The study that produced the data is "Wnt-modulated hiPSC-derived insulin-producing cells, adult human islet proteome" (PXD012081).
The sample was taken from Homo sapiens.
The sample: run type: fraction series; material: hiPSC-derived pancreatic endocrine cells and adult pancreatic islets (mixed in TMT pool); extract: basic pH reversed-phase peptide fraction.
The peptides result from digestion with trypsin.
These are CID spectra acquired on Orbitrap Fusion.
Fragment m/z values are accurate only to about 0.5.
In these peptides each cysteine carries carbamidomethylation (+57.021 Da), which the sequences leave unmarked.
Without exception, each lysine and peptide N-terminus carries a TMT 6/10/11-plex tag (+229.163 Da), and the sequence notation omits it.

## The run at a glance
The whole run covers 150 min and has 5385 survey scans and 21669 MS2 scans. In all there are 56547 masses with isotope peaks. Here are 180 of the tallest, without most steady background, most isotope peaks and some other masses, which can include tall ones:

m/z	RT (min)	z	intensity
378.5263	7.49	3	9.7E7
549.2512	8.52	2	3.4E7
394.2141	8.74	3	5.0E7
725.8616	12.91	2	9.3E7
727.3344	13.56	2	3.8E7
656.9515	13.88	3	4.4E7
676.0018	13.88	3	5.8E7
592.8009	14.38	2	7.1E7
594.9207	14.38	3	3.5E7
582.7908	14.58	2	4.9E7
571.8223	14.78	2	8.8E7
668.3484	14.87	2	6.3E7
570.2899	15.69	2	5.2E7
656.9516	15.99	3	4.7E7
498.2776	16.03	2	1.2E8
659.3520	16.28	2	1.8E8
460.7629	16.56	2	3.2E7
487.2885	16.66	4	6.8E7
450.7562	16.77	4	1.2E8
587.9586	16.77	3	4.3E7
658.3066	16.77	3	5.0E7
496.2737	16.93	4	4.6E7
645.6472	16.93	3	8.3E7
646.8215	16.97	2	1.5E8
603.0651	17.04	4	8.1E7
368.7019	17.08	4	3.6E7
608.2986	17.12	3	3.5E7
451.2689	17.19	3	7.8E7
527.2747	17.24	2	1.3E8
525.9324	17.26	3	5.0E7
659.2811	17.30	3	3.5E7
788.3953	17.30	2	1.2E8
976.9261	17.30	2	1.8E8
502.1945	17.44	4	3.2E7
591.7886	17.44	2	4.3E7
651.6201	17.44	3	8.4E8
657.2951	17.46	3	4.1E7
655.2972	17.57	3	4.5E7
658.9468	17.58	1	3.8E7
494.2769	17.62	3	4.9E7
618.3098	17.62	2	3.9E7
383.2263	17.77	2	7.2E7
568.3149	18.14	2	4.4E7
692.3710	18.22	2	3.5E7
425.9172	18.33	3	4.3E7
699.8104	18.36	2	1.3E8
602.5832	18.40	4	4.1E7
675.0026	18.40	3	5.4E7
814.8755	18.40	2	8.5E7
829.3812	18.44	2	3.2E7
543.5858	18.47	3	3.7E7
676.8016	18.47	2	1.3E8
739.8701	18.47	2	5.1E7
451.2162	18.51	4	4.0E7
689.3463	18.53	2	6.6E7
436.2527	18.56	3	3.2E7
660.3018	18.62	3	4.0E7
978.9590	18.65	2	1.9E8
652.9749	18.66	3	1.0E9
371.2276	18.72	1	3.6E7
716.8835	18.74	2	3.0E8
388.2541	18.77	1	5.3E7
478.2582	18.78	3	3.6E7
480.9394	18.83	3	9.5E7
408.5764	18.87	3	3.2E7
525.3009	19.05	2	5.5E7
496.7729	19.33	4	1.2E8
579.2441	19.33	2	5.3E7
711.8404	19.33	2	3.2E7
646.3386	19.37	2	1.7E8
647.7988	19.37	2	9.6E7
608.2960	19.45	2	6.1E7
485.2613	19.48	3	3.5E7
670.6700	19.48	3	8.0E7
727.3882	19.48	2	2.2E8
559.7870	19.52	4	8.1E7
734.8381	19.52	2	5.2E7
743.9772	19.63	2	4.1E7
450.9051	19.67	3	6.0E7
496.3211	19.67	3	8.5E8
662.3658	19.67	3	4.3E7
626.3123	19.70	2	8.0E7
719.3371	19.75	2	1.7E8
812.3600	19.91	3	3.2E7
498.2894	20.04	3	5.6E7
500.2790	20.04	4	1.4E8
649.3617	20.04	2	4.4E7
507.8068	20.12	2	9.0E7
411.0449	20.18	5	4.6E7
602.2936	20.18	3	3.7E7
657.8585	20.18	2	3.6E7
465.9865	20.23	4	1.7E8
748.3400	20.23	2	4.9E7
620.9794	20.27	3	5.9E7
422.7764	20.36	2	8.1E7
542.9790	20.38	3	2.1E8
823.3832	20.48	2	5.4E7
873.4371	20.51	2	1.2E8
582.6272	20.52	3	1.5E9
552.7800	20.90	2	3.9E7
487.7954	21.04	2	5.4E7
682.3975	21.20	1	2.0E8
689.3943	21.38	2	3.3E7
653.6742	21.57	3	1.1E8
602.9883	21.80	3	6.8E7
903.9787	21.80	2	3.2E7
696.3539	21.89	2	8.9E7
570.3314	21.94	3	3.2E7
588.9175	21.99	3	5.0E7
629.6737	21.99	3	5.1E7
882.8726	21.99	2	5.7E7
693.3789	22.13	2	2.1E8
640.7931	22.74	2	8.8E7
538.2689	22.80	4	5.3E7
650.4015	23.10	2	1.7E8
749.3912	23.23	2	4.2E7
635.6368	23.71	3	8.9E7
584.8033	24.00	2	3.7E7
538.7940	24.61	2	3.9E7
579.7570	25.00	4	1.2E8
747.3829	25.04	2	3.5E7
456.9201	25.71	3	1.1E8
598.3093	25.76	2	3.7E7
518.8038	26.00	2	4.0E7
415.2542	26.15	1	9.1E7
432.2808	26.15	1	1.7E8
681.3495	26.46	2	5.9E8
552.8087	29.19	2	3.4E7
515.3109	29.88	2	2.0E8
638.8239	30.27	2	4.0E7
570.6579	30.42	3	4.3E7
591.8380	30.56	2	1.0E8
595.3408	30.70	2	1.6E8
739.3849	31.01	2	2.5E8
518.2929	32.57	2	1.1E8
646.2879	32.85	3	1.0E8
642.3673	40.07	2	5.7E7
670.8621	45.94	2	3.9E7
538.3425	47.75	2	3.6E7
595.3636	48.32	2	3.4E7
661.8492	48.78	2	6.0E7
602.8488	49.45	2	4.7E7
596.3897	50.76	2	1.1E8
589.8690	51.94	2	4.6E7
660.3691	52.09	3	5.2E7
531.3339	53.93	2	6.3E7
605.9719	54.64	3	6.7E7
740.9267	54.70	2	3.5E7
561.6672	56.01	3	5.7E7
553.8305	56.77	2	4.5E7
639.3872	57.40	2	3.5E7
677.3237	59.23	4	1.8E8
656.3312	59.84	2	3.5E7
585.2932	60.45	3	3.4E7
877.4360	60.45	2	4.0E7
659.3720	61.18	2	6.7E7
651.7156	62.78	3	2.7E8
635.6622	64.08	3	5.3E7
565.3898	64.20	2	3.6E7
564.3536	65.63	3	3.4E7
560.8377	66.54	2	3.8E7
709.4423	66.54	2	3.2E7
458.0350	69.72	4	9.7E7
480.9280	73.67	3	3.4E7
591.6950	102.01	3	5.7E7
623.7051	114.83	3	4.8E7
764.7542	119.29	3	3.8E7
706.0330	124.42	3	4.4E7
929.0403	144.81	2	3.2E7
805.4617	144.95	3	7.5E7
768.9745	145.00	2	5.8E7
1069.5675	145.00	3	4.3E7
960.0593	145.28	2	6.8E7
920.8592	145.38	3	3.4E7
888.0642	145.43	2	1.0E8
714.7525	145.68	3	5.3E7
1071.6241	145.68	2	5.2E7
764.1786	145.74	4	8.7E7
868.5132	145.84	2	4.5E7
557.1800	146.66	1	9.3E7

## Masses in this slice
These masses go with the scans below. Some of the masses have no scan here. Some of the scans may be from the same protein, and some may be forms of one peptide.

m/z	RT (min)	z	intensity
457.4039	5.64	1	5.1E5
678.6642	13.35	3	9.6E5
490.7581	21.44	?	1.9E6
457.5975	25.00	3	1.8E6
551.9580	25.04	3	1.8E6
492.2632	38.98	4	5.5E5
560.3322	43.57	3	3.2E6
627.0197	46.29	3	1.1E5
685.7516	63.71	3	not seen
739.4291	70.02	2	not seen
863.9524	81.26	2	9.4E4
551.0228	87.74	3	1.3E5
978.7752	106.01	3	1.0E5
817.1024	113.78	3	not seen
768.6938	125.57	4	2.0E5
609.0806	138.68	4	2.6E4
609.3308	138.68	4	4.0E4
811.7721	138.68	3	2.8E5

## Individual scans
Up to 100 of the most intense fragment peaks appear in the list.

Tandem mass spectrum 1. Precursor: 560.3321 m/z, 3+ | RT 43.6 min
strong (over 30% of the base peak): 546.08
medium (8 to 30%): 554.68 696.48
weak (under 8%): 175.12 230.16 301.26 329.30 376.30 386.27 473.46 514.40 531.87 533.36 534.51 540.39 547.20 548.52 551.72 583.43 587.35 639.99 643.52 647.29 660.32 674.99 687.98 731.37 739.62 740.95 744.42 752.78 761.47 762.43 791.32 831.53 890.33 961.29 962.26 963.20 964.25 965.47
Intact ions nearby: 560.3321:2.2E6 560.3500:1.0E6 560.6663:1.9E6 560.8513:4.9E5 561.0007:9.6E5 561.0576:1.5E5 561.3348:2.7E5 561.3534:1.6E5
Likeliest peptide: RRDHISHFILR (confidence 60%) / another sequence or form (confidence 40%)
Fragment assignments: 548.52 -> y4 | 647.29 -> y10++ | 639.99 -> b8++ | 696.48 -> b9++ +I | 514.40 -> a2 | 554.68 -> precursor-H2O+++

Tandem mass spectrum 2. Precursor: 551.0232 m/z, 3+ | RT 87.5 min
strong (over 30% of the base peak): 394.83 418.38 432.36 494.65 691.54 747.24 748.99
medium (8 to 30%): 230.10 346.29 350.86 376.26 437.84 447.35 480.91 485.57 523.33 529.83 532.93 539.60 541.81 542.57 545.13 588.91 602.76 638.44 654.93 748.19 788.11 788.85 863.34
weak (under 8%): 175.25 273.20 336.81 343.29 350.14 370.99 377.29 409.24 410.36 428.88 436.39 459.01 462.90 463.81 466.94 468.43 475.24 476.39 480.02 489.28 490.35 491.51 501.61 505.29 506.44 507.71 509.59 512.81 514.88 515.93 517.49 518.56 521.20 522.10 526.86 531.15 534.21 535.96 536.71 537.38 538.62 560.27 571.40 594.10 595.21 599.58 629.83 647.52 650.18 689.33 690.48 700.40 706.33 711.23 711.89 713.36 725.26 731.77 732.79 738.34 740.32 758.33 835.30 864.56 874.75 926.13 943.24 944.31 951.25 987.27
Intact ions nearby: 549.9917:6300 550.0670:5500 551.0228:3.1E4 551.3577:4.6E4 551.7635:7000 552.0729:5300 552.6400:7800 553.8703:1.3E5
Likeliest peptide: LKYPPFAK (confidence 99%)
Fragment assignments: 376.26 -> y1 +K | 447.35 -> y2 +A | 691.54 -> y4 +PF | 346.29 -> y4++ | 394.83 -> y5++ +P | 654.93 -> y7++ +KY | 343.29 -> b1 +L | 350.86 -> b2++ +K | 863.34 -> b3 +Y | 432.36 -> b3++ | 480.91 -> b4++ +P | 529.83 -> b5++ +P | 602.76 -> b6++ +F | 638.44 -> b7++ +A | 545.13 -> precursor-H2O+++ | 377.29 -> y1 13C

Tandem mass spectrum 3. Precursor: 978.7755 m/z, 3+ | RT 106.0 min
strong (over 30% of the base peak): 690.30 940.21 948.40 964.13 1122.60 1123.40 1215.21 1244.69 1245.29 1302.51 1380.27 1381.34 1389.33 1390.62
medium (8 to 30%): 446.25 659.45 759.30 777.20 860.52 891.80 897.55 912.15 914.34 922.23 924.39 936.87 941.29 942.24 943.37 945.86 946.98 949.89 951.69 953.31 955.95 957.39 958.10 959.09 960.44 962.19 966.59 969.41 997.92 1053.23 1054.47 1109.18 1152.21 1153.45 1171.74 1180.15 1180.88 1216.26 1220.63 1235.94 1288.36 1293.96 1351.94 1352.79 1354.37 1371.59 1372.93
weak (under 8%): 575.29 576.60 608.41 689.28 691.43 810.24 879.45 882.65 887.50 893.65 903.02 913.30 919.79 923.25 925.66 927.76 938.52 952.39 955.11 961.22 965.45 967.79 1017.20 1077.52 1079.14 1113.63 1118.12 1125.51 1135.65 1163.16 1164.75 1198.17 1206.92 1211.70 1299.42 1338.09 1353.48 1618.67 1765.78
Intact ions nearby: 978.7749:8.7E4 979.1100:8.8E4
Likeliest peptide: TDEDSYIVFTYRPCGCCSYVGR (confidence 99%)
Fragment assignments: 958.10 -> y8 | 1118.12 -> y9 +C | 1215.21 -> y10 +P | 891.80 -> y14++ | 997.92 -> y16++ +IV | 1079.14 -> y17++ +Y | 1123.40 -> y18++ +S | 1180.15 -> y19++ +D | 1244.69 -> y20++ +E | 690.30 -> b4 | 777.20 -> b5 +S | 940.21 -> b6 +Y | 1053.23 -> b7 +I | 1152.21 -> b8 +V | 1299.42 -> b9 +F | 860.52 -> b12++ +TYR | 1017.20 -> b15++ +PCG | 1220.63 -> b18++ +CCS | 1351.94 -> b20++ +YV | 1380.27 -> b21++ +G | 1198.17 -> y10-NH3 | 1354.37 -> y11-NH3 | 882.65 -> y14-H2O++ | 1235.94 -> y20-H2O++ | 922.23 -> b6-H2O | 912.15 -> a6 | 1302.51 -> y21++ or b19++ | 1371.59 -> b21-H2O++ or y11 | 691.43 -> b4 13C | 923.25 -> b6-H2O 13C | 1216.26 -> y10 13C

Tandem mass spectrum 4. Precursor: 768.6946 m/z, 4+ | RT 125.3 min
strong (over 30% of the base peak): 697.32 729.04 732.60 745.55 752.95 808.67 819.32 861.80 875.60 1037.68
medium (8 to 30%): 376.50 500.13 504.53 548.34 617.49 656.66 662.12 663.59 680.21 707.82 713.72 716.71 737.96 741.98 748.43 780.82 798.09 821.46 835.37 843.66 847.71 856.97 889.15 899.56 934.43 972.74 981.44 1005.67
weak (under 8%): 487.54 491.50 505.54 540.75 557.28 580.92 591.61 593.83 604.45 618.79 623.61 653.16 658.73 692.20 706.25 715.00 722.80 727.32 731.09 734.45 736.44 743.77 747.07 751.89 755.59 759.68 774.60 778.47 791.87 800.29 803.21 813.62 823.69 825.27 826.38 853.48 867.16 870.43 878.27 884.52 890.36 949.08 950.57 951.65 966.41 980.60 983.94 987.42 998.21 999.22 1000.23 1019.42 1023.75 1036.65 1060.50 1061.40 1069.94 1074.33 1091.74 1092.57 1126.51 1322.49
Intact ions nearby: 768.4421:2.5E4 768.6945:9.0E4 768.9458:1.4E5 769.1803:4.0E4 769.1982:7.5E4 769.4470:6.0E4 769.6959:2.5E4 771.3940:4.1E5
Likeliest peptide: NM[+15.9949]LPSTPLKPPVPNLHEDIQK (confidence 99%)
Fragment assignments: 376.50 -> y1 +K | 504.53 -> y2 +Q | 617.49 -> y3 +I | 732.60 -> y4 +D | 861.80 -> y5 +E | 500.13 -> y6++ +H | 662.12 -> y9++ +PNL | 808.67 -> y12++ +PPV | 987.42 -> y13++ +K | 491.50 -> b2 +NM[+15.9949] | 604.45 -> b3 +L | 875.60 -> b12++ | 981.44 -> b14++ +PN | 1037.68 -> b15++ +L | 737.96 -> b16+++ +H | 819.32 -> b18+++ +ED | 856.97 -> b19+++ +I | 843.66 -> y5-H2O | 505.54 -> y2 13C

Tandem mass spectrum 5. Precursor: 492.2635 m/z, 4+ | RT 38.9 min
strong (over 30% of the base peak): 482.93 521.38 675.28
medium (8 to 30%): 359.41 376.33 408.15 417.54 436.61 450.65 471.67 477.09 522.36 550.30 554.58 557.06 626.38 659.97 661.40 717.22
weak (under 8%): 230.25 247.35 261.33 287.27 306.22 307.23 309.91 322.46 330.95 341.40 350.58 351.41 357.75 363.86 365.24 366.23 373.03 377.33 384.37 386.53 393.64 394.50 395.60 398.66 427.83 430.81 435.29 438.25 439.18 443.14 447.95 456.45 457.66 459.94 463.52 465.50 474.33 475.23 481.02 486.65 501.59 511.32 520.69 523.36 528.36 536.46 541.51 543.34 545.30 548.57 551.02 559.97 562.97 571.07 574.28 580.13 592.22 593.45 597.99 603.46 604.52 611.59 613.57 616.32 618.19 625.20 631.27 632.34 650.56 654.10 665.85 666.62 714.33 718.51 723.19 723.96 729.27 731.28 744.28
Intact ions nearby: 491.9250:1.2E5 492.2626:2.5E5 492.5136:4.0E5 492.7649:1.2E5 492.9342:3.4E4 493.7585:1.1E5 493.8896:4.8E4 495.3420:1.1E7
Likeliest peptide: GPHPPGGLLGHGPQEMR (confidence 99%)
Fragment assignments: 306.22 -> y2 +MR | 435.29 -> y3 +E | 717.22 -> y6 +GPQ | 359.41 -> y6++ | 626.38 -> y12++ | 675.28 -> y13++ +P | 482.93 -> y14+++ +P | 287.27 -> b1 +G | 384.37 -> b2 +P | 521.38 -> b3 +H | 471.67 -> b8++ | 557.06 -> b10++ +LG | 417.54 -> b11+++ +H | 436.61 -> b12+++ +G | 522.36 -> b3 13C

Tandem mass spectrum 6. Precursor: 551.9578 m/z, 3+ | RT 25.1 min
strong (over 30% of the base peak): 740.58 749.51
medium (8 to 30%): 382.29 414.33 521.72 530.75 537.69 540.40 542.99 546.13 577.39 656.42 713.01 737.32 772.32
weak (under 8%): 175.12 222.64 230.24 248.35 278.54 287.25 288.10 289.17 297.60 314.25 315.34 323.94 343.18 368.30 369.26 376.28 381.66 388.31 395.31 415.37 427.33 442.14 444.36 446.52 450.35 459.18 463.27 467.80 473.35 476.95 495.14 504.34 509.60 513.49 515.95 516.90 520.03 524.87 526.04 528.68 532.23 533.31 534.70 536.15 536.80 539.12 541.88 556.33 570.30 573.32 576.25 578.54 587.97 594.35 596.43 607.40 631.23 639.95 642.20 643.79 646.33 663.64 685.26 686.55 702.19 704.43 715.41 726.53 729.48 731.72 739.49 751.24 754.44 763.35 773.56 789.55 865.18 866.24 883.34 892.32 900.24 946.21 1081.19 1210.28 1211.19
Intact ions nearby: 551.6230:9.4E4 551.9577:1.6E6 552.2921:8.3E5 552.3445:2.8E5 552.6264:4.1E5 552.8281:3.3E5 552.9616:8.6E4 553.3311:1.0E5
Likeliest peptide: LAYCQSEELRR (confidence 99%)
Fragment assignments: 175.12 -> y1 +R | 444.36 -> y3 +LR | 573.32 -> y4 +E | 789.55 -> y6 +SE | 395.31 -> y6++ | 656.42 -> y10++ | 414.33 -> b2 +LA | 577.39 -> b3 +Y | 737.32 -> b4 +C | 740.58 -> b10++ | 427.33 -> y3-NH3 | 772.32 -> y6-NH3 | 530.75 -> y8-NH3++ or y8-H2O++ | 546.13 -> precursor-H2O+++ | 415.37 -> b2 13C | 578.54 -> b3 13C

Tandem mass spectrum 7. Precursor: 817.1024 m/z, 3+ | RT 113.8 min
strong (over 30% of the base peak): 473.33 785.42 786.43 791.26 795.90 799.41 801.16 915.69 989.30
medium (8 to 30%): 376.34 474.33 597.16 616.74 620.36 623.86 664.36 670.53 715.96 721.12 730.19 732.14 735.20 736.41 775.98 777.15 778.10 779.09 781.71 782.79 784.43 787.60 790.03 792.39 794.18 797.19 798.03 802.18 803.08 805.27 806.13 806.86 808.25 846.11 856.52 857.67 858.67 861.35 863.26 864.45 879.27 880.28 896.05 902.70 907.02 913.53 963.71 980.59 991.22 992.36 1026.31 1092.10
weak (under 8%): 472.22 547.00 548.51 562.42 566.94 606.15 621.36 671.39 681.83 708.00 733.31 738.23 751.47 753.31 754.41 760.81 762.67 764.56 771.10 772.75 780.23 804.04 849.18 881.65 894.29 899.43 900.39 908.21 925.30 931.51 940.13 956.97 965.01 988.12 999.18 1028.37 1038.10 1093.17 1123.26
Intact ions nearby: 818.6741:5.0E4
Likeliest peptide: HLALSQPFSFTQQDM[+15.9949]PK (confidence 99%)
Fragment assignments: 473.33 -> y2 +PK | 735.20 -> y4 +DM[+15.9949] | 863.26 -> y5 +Q | 991.22 -> y6 +Q | 664.36 -> b4 | 751.47 -> b5 +S | 879.27 -> b6 +Q | 562.42 -> b8++ +PF | 915.69 -> b14++ | 989.30 -> b15++ +M[+15.9949] | 861.35 -> b6-H2O | 376.34 -> y1 or b5++ | 620.36 -> y3 or y8++ | 474.33 -> y2 13C | 864.45 -> y5 13C | 880.28 -> b6 13C | 992.36 -> y6 13C

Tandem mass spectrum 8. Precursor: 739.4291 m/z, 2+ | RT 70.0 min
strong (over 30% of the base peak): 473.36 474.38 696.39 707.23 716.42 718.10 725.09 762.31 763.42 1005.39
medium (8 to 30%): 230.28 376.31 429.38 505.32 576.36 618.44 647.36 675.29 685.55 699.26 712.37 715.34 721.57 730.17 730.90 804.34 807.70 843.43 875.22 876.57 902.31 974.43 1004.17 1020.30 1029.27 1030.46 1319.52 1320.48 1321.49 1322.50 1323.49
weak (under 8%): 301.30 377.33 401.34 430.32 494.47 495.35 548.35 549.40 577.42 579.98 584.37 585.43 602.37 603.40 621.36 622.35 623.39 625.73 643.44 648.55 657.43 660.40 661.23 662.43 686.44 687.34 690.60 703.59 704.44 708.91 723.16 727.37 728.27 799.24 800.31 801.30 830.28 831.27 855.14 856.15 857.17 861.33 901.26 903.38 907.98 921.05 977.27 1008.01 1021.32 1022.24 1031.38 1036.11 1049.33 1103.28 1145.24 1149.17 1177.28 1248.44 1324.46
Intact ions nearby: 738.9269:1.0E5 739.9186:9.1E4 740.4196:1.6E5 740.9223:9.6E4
Likeliest peptide: AQFADIEPK as its M+1 isotope (confidence 90%)
Fragment assignments: 376.31 -> y1 +K | 473.36 -> y2 +P | 602.37 -> y3 +E | 715.34 -> y4 +I | 301.30 -> b1 +A | 429.38 -> b2 +Q | 576.36 -> b3 +F | 647.36 -> b4 +A | 762.31 -> b5 +D | 875.22 -> b6 +I | 584.37 -> y3-H2O | 401.34 -> a2 | 548.35 -> a3 | 730.17 -> precursor-H2O++ | 377.33 -> y1 13C | 430.32 -> b2 13C | 577.42 -> b3 13C

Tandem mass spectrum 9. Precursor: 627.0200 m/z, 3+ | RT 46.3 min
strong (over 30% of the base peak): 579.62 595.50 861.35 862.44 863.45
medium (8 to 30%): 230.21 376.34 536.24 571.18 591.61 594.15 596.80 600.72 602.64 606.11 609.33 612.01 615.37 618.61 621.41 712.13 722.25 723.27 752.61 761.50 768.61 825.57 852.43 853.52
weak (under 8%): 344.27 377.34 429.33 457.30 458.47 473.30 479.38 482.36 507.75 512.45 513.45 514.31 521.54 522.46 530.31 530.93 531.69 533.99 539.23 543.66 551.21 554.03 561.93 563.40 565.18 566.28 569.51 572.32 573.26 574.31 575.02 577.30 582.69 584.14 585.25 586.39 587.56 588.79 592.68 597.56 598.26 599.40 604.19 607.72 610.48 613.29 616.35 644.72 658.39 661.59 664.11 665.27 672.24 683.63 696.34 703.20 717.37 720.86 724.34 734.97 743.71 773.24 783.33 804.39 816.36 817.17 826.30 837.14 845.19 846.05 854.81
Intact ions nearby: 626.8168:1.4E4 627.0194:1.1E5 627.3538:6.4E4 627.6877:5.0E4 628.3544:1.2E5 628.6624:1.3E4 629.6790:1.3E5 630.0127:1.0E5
Likeliest peptide: NLGGNKDWCK (confidence 99%)
Fragment assignments: 376.34 -> y1 +K | 536.24 -> y2 +C | 722.25 -> y3 +W | 712.13 -> y8++ | 768.61 -> y9++ +L | 571.18 -> b4 | 579.62 -> b7++ +NKD | 752.61 -> b9++ +WC | 377.34 -> y1 13C | 572.32 -> b4 13C | 723.27 -> y3 13C

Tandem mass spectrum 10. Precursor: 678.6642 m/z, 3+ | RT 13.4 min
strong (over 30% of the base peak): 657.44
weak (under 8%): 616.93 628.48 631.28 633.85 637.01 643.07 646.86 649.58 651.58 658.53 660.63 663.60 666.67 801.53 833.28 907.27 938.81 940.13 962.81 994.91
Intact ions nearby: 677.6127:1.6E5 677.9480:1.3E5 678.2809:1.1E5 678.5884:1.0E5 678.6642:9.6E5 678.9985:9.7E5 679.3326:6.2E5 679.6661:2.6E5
Likeliest peptide: unidentified

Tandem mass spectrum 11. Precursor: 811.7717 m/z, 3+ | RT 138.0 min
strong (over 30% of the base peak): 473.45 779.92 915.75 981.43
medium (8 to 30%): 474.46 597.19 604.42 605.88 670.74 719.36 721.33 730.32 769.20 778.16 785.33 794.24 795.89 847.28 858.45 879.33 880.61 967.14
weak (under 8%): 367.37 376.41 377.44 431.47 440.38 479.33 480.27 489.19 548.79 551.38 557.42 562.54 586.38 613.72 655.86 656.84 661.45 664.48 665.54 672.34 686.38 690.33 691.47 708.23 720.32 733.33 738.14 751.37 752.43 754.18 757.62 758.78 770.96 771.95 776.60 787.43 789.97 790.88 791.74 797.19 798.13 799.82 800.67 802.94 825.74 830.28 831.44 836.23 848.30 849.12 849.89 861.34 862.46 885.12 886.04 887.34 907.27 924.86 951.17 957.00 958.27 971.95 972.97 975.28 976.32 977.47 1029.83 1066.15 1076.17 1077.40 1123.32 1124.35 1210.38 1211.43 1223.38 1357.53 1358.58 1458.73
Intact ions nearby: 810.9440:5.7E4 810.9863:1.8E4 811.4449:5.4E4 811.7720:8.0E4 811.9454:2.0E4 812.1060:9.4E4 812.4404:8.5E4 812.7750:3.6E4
Compared with scan 7, the neutral mass is about 15.99 Da lighter. The peaks in common include that scan's b4, b5, b6, b8++, b14++ and y2. Moved by the same mass, divided by the ion's charge: that scan's b15++ to 981.43, y4 to 719.36, y5 to 847.28.
Likeliest peptide: HLALSQPFSFTQQDMPK (confidence 99%)
Fragment assignments: 473.45 -> y2 +PK | 604.42 -> y3 +M | 719.36 -> y4 +D | 847.28 -> y5 +Q | 655.86 -> y9++ | 778.16 -> y11++ +PF | 480.27 -> b2 +HL | 551.38 -> b3 +A | 664.48 -> b4 +L | 751.37 -> b5 +S | 879.33 -> b6 +Q | 562.54 -> b8++ +PF | 605.88 -> b9++ +S | 730.32 -> b11++ +FT | 794.24 -> b12++ +Q | 858.45 -> b13++ +Q | 915.75 -> b14++ +D | 981.43 -> b15++ +M | 597.19 -> b9-H2O++ or b9-NH3++ | 670.74 -> b10-H2O++ or b10-NH3++ | 769.20 -> y11-H2O++ or y11-NH3++ | 785.33 -> b12-H2O++ or b12-NH3++ | 474.46 -> y2 13C | 665.54 -> b4 13C | 720.32 -> y4 13C | 752.43 -> b5 13C | 848.30 -> y5 13C

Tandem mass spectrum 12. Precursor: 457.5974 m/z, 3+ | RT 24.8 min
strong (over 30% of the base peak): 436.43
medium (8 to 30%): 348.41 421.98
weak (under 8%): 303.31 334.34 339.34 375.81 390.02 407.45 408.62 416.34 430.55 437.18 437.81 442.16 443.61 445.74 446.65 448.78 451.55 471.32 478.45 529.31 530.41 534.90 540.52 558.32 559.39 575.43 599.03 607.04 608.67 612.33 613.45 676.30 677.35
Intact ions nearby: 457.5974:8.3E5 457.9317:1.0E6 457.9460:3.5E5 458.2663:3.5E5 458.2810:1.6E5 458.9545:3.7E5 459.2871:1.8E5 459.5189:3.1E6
Likeliest peptide: AGLSHM[+15.9949]LIQR (confidence 99%)
Fragment assignments: 416.34 -> y3 +IQR | 529.31 -> y4 +L | 676.30 -> y5 +M[+15.9949] | 471.32 -> b3 +AGL | 558.32 -> b4 +S | 348.41 -> b5++ +H | 421.98 -> b6++ +M[+15.9949] | 530.41 -> y4 13C | 559.39 -> b4 13C

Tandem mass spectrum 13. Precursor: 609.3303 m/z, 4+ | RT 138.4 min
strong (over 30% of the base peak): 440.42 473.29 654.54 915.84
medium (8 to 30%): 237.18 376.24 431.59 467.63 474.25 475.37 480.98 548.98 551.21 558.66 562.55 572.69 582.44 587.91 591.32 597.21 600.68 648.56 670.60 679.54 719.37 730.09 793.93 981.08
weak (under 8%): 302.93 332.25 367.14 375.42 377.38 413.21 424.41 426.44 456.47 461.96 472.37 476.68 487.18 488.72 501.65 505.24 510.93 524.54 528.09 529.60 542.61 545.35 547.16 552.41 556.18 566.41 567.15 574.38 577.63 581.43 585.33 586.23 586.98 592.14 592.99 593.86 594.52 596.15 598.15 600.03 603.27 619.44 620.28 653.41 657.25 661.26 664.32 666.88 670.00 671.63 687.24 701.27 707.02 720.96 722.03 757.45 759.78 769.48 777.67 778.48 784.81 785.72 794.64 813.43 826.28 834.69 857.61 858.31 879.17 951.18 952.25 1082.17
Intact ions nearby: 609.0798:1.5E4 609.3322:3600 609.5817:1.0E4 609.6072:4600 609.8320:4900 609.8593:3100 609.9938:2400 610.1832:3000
Likeliest peptide: HLALSQPFSFTQQDMPK as its M+1 isotope (confidence 98%)
Fragment assignments: 376.24 -> y1 +K | 473.29 -> y2 +P | 237.18 -> y2++ | 719.37 -> y4 +DM | 367.14 -> b1 +H | 551.21 -> b3 +LA | 664.32 -> b4 +L | 440.42 -> b6++ +SQ | 562.55 -> b8++ +PF | 679.54 -> b10++ +SF | 730.09 -> b11++ +T | 793.93 -> b12++ +Q | 915.84 -> b14++ +QD | 981.08 -> b15++ +M | 670.60 -> b10-H2O++ | 597.21 -> b9-H2O++ or b9-NH3++ | 377.38 -> y1 13C | 474.25 -> y2 13C | 552.41 -> b3 13C

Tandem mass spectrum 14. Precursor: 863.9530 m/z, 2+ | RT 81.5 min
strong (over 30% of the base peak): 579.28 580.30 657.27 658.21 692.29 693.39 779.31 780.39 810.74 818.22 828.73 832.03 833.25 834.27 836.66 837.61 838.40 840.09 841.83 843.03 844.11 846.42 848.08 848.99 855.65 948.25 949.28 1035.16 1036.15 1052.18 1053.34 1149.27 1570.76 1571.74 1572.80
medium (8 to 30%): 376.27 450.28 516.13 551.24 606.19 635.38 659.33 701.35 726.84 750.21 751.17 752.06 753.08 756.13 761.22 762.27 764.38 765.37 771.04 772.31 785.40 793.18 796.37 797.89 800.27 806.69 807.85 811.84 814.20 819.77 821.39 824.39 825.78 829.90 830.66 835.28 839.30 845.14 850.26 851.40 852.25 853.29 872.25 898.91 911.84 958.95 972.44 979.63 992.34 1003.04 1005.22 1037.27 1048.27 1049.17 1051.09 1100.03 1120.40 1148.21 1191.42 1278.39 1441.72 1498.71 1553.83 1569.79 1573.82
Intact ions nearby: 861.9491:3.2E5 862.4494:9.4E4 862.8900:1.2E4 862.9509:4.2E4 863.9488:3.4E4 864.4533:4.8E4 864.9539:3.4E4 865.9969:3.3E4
Likeliest peptide: GYELSPTAAANFTR (confidence 65%) / another sequence or form (confidence 35%)
Fragment assignments: 750.21 -> y7 | 948.25 -> y9 +PT | 1035.16 -> y10 +S | 450.28 -> b2 +GY | 579.28 -> b3 +E | 692.29 -> b4 +L | 779.31 -> b5 +S | 761.22 -> b5-H2O | 551.24 -> a3 | 780.39 -> b5 13C

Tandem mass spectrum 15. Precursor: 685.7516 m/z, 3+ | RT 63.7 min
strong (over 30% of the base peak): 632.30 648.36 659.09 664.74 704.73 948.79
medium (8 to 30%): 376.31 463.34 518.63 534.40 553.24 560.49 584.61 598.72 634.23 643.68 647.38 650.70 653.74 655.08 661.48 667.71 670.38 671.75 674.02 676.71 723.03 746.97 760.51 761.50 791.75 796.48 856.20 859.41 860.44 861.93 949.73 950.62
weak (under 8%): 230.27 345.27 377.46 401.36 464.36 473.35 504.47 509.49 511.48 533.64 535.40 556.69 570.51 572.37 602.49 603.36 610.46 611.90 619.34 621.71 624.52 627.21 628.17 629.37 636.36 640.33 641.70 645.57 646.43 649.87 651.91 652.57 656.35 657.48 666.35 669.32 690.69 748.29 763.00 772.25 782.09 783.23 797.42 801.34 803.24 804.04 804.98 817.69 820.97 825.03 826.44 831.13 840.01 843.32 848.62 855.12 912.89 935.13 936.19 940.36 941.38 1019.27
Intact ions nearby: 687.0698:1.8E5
Likeliest peptide: DVKPHCVLLASK as its M+1 isotope (confidence 99%)
Fragment assignments: 376.31 -> y1 +K | 463.34 -> y2 +S | 534.40 -> y3 +A | 647.38 -> y4 +L | 760.51 -> y5 +L | 859.41 -> y6 +V | 345.27 -> b1 +D | 518.63 -> b5++ | 598.72 -> b6++ +C | 648.36 -> b7++ +V | 704.73 -> b8++ +L | 796.48 -> b10++ +LA | 560.49 -> b11+++ +S | 377.46 -> y1 13C | 464.36 -> y2 13C | 535.40 -> y3 13C

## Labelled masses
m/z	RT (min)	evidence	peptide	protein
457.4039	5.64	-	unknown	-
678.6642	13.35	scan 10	unknown	-
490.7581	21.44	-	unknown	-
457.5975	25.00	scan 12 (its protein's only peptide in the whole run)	AGLSHM[+15.9949]LIQR	MAN2A1 (rests on one peptide)
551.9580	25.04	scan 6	LAYCQSEELRR	PRIM2
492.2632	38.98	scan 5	GPHPPGGLLGHGPQEMR	WDR33
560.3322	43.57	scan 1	RRDHISHFILR (uncertain)	PRIM2, if the peptide is right
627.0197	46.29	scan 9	NLGGNKDWCK	DHX33
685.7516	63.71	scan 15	DVKPHCVLLASK as its M+1 isotope	CASK
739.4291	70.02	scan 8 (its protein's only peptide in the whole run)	AQFADIEPK as its M+1 isotope	EGLN1 (rests on one peptide)
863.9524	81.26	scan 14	GYELSPTAAANFTR (uncertain)	PSMB2, if the peptide is right
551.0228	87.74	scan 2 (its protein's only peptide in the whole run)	LKYPPFAK	ERI1 (rests on one peptide)
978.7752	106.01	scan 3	TDEDSYIVFTYRPCGCCSYVGR	BMP1
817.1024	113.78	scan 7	HLALSQPFSFTQQDM[+15.9949]PK	SENP3
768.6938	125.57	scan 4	NM[+15.9949]LPSTPLKPPVPNLHEDIQK	SEC24A
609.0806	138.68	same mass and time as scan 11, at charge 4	HLALSQPFSFTQQDMPK	SENP3
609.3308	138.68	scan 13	HLALSQPFSFTQQDMPK as its M+1 isotope	SENP3
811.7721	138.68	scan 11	HLALSQPFSFTQQDMPK	SENP3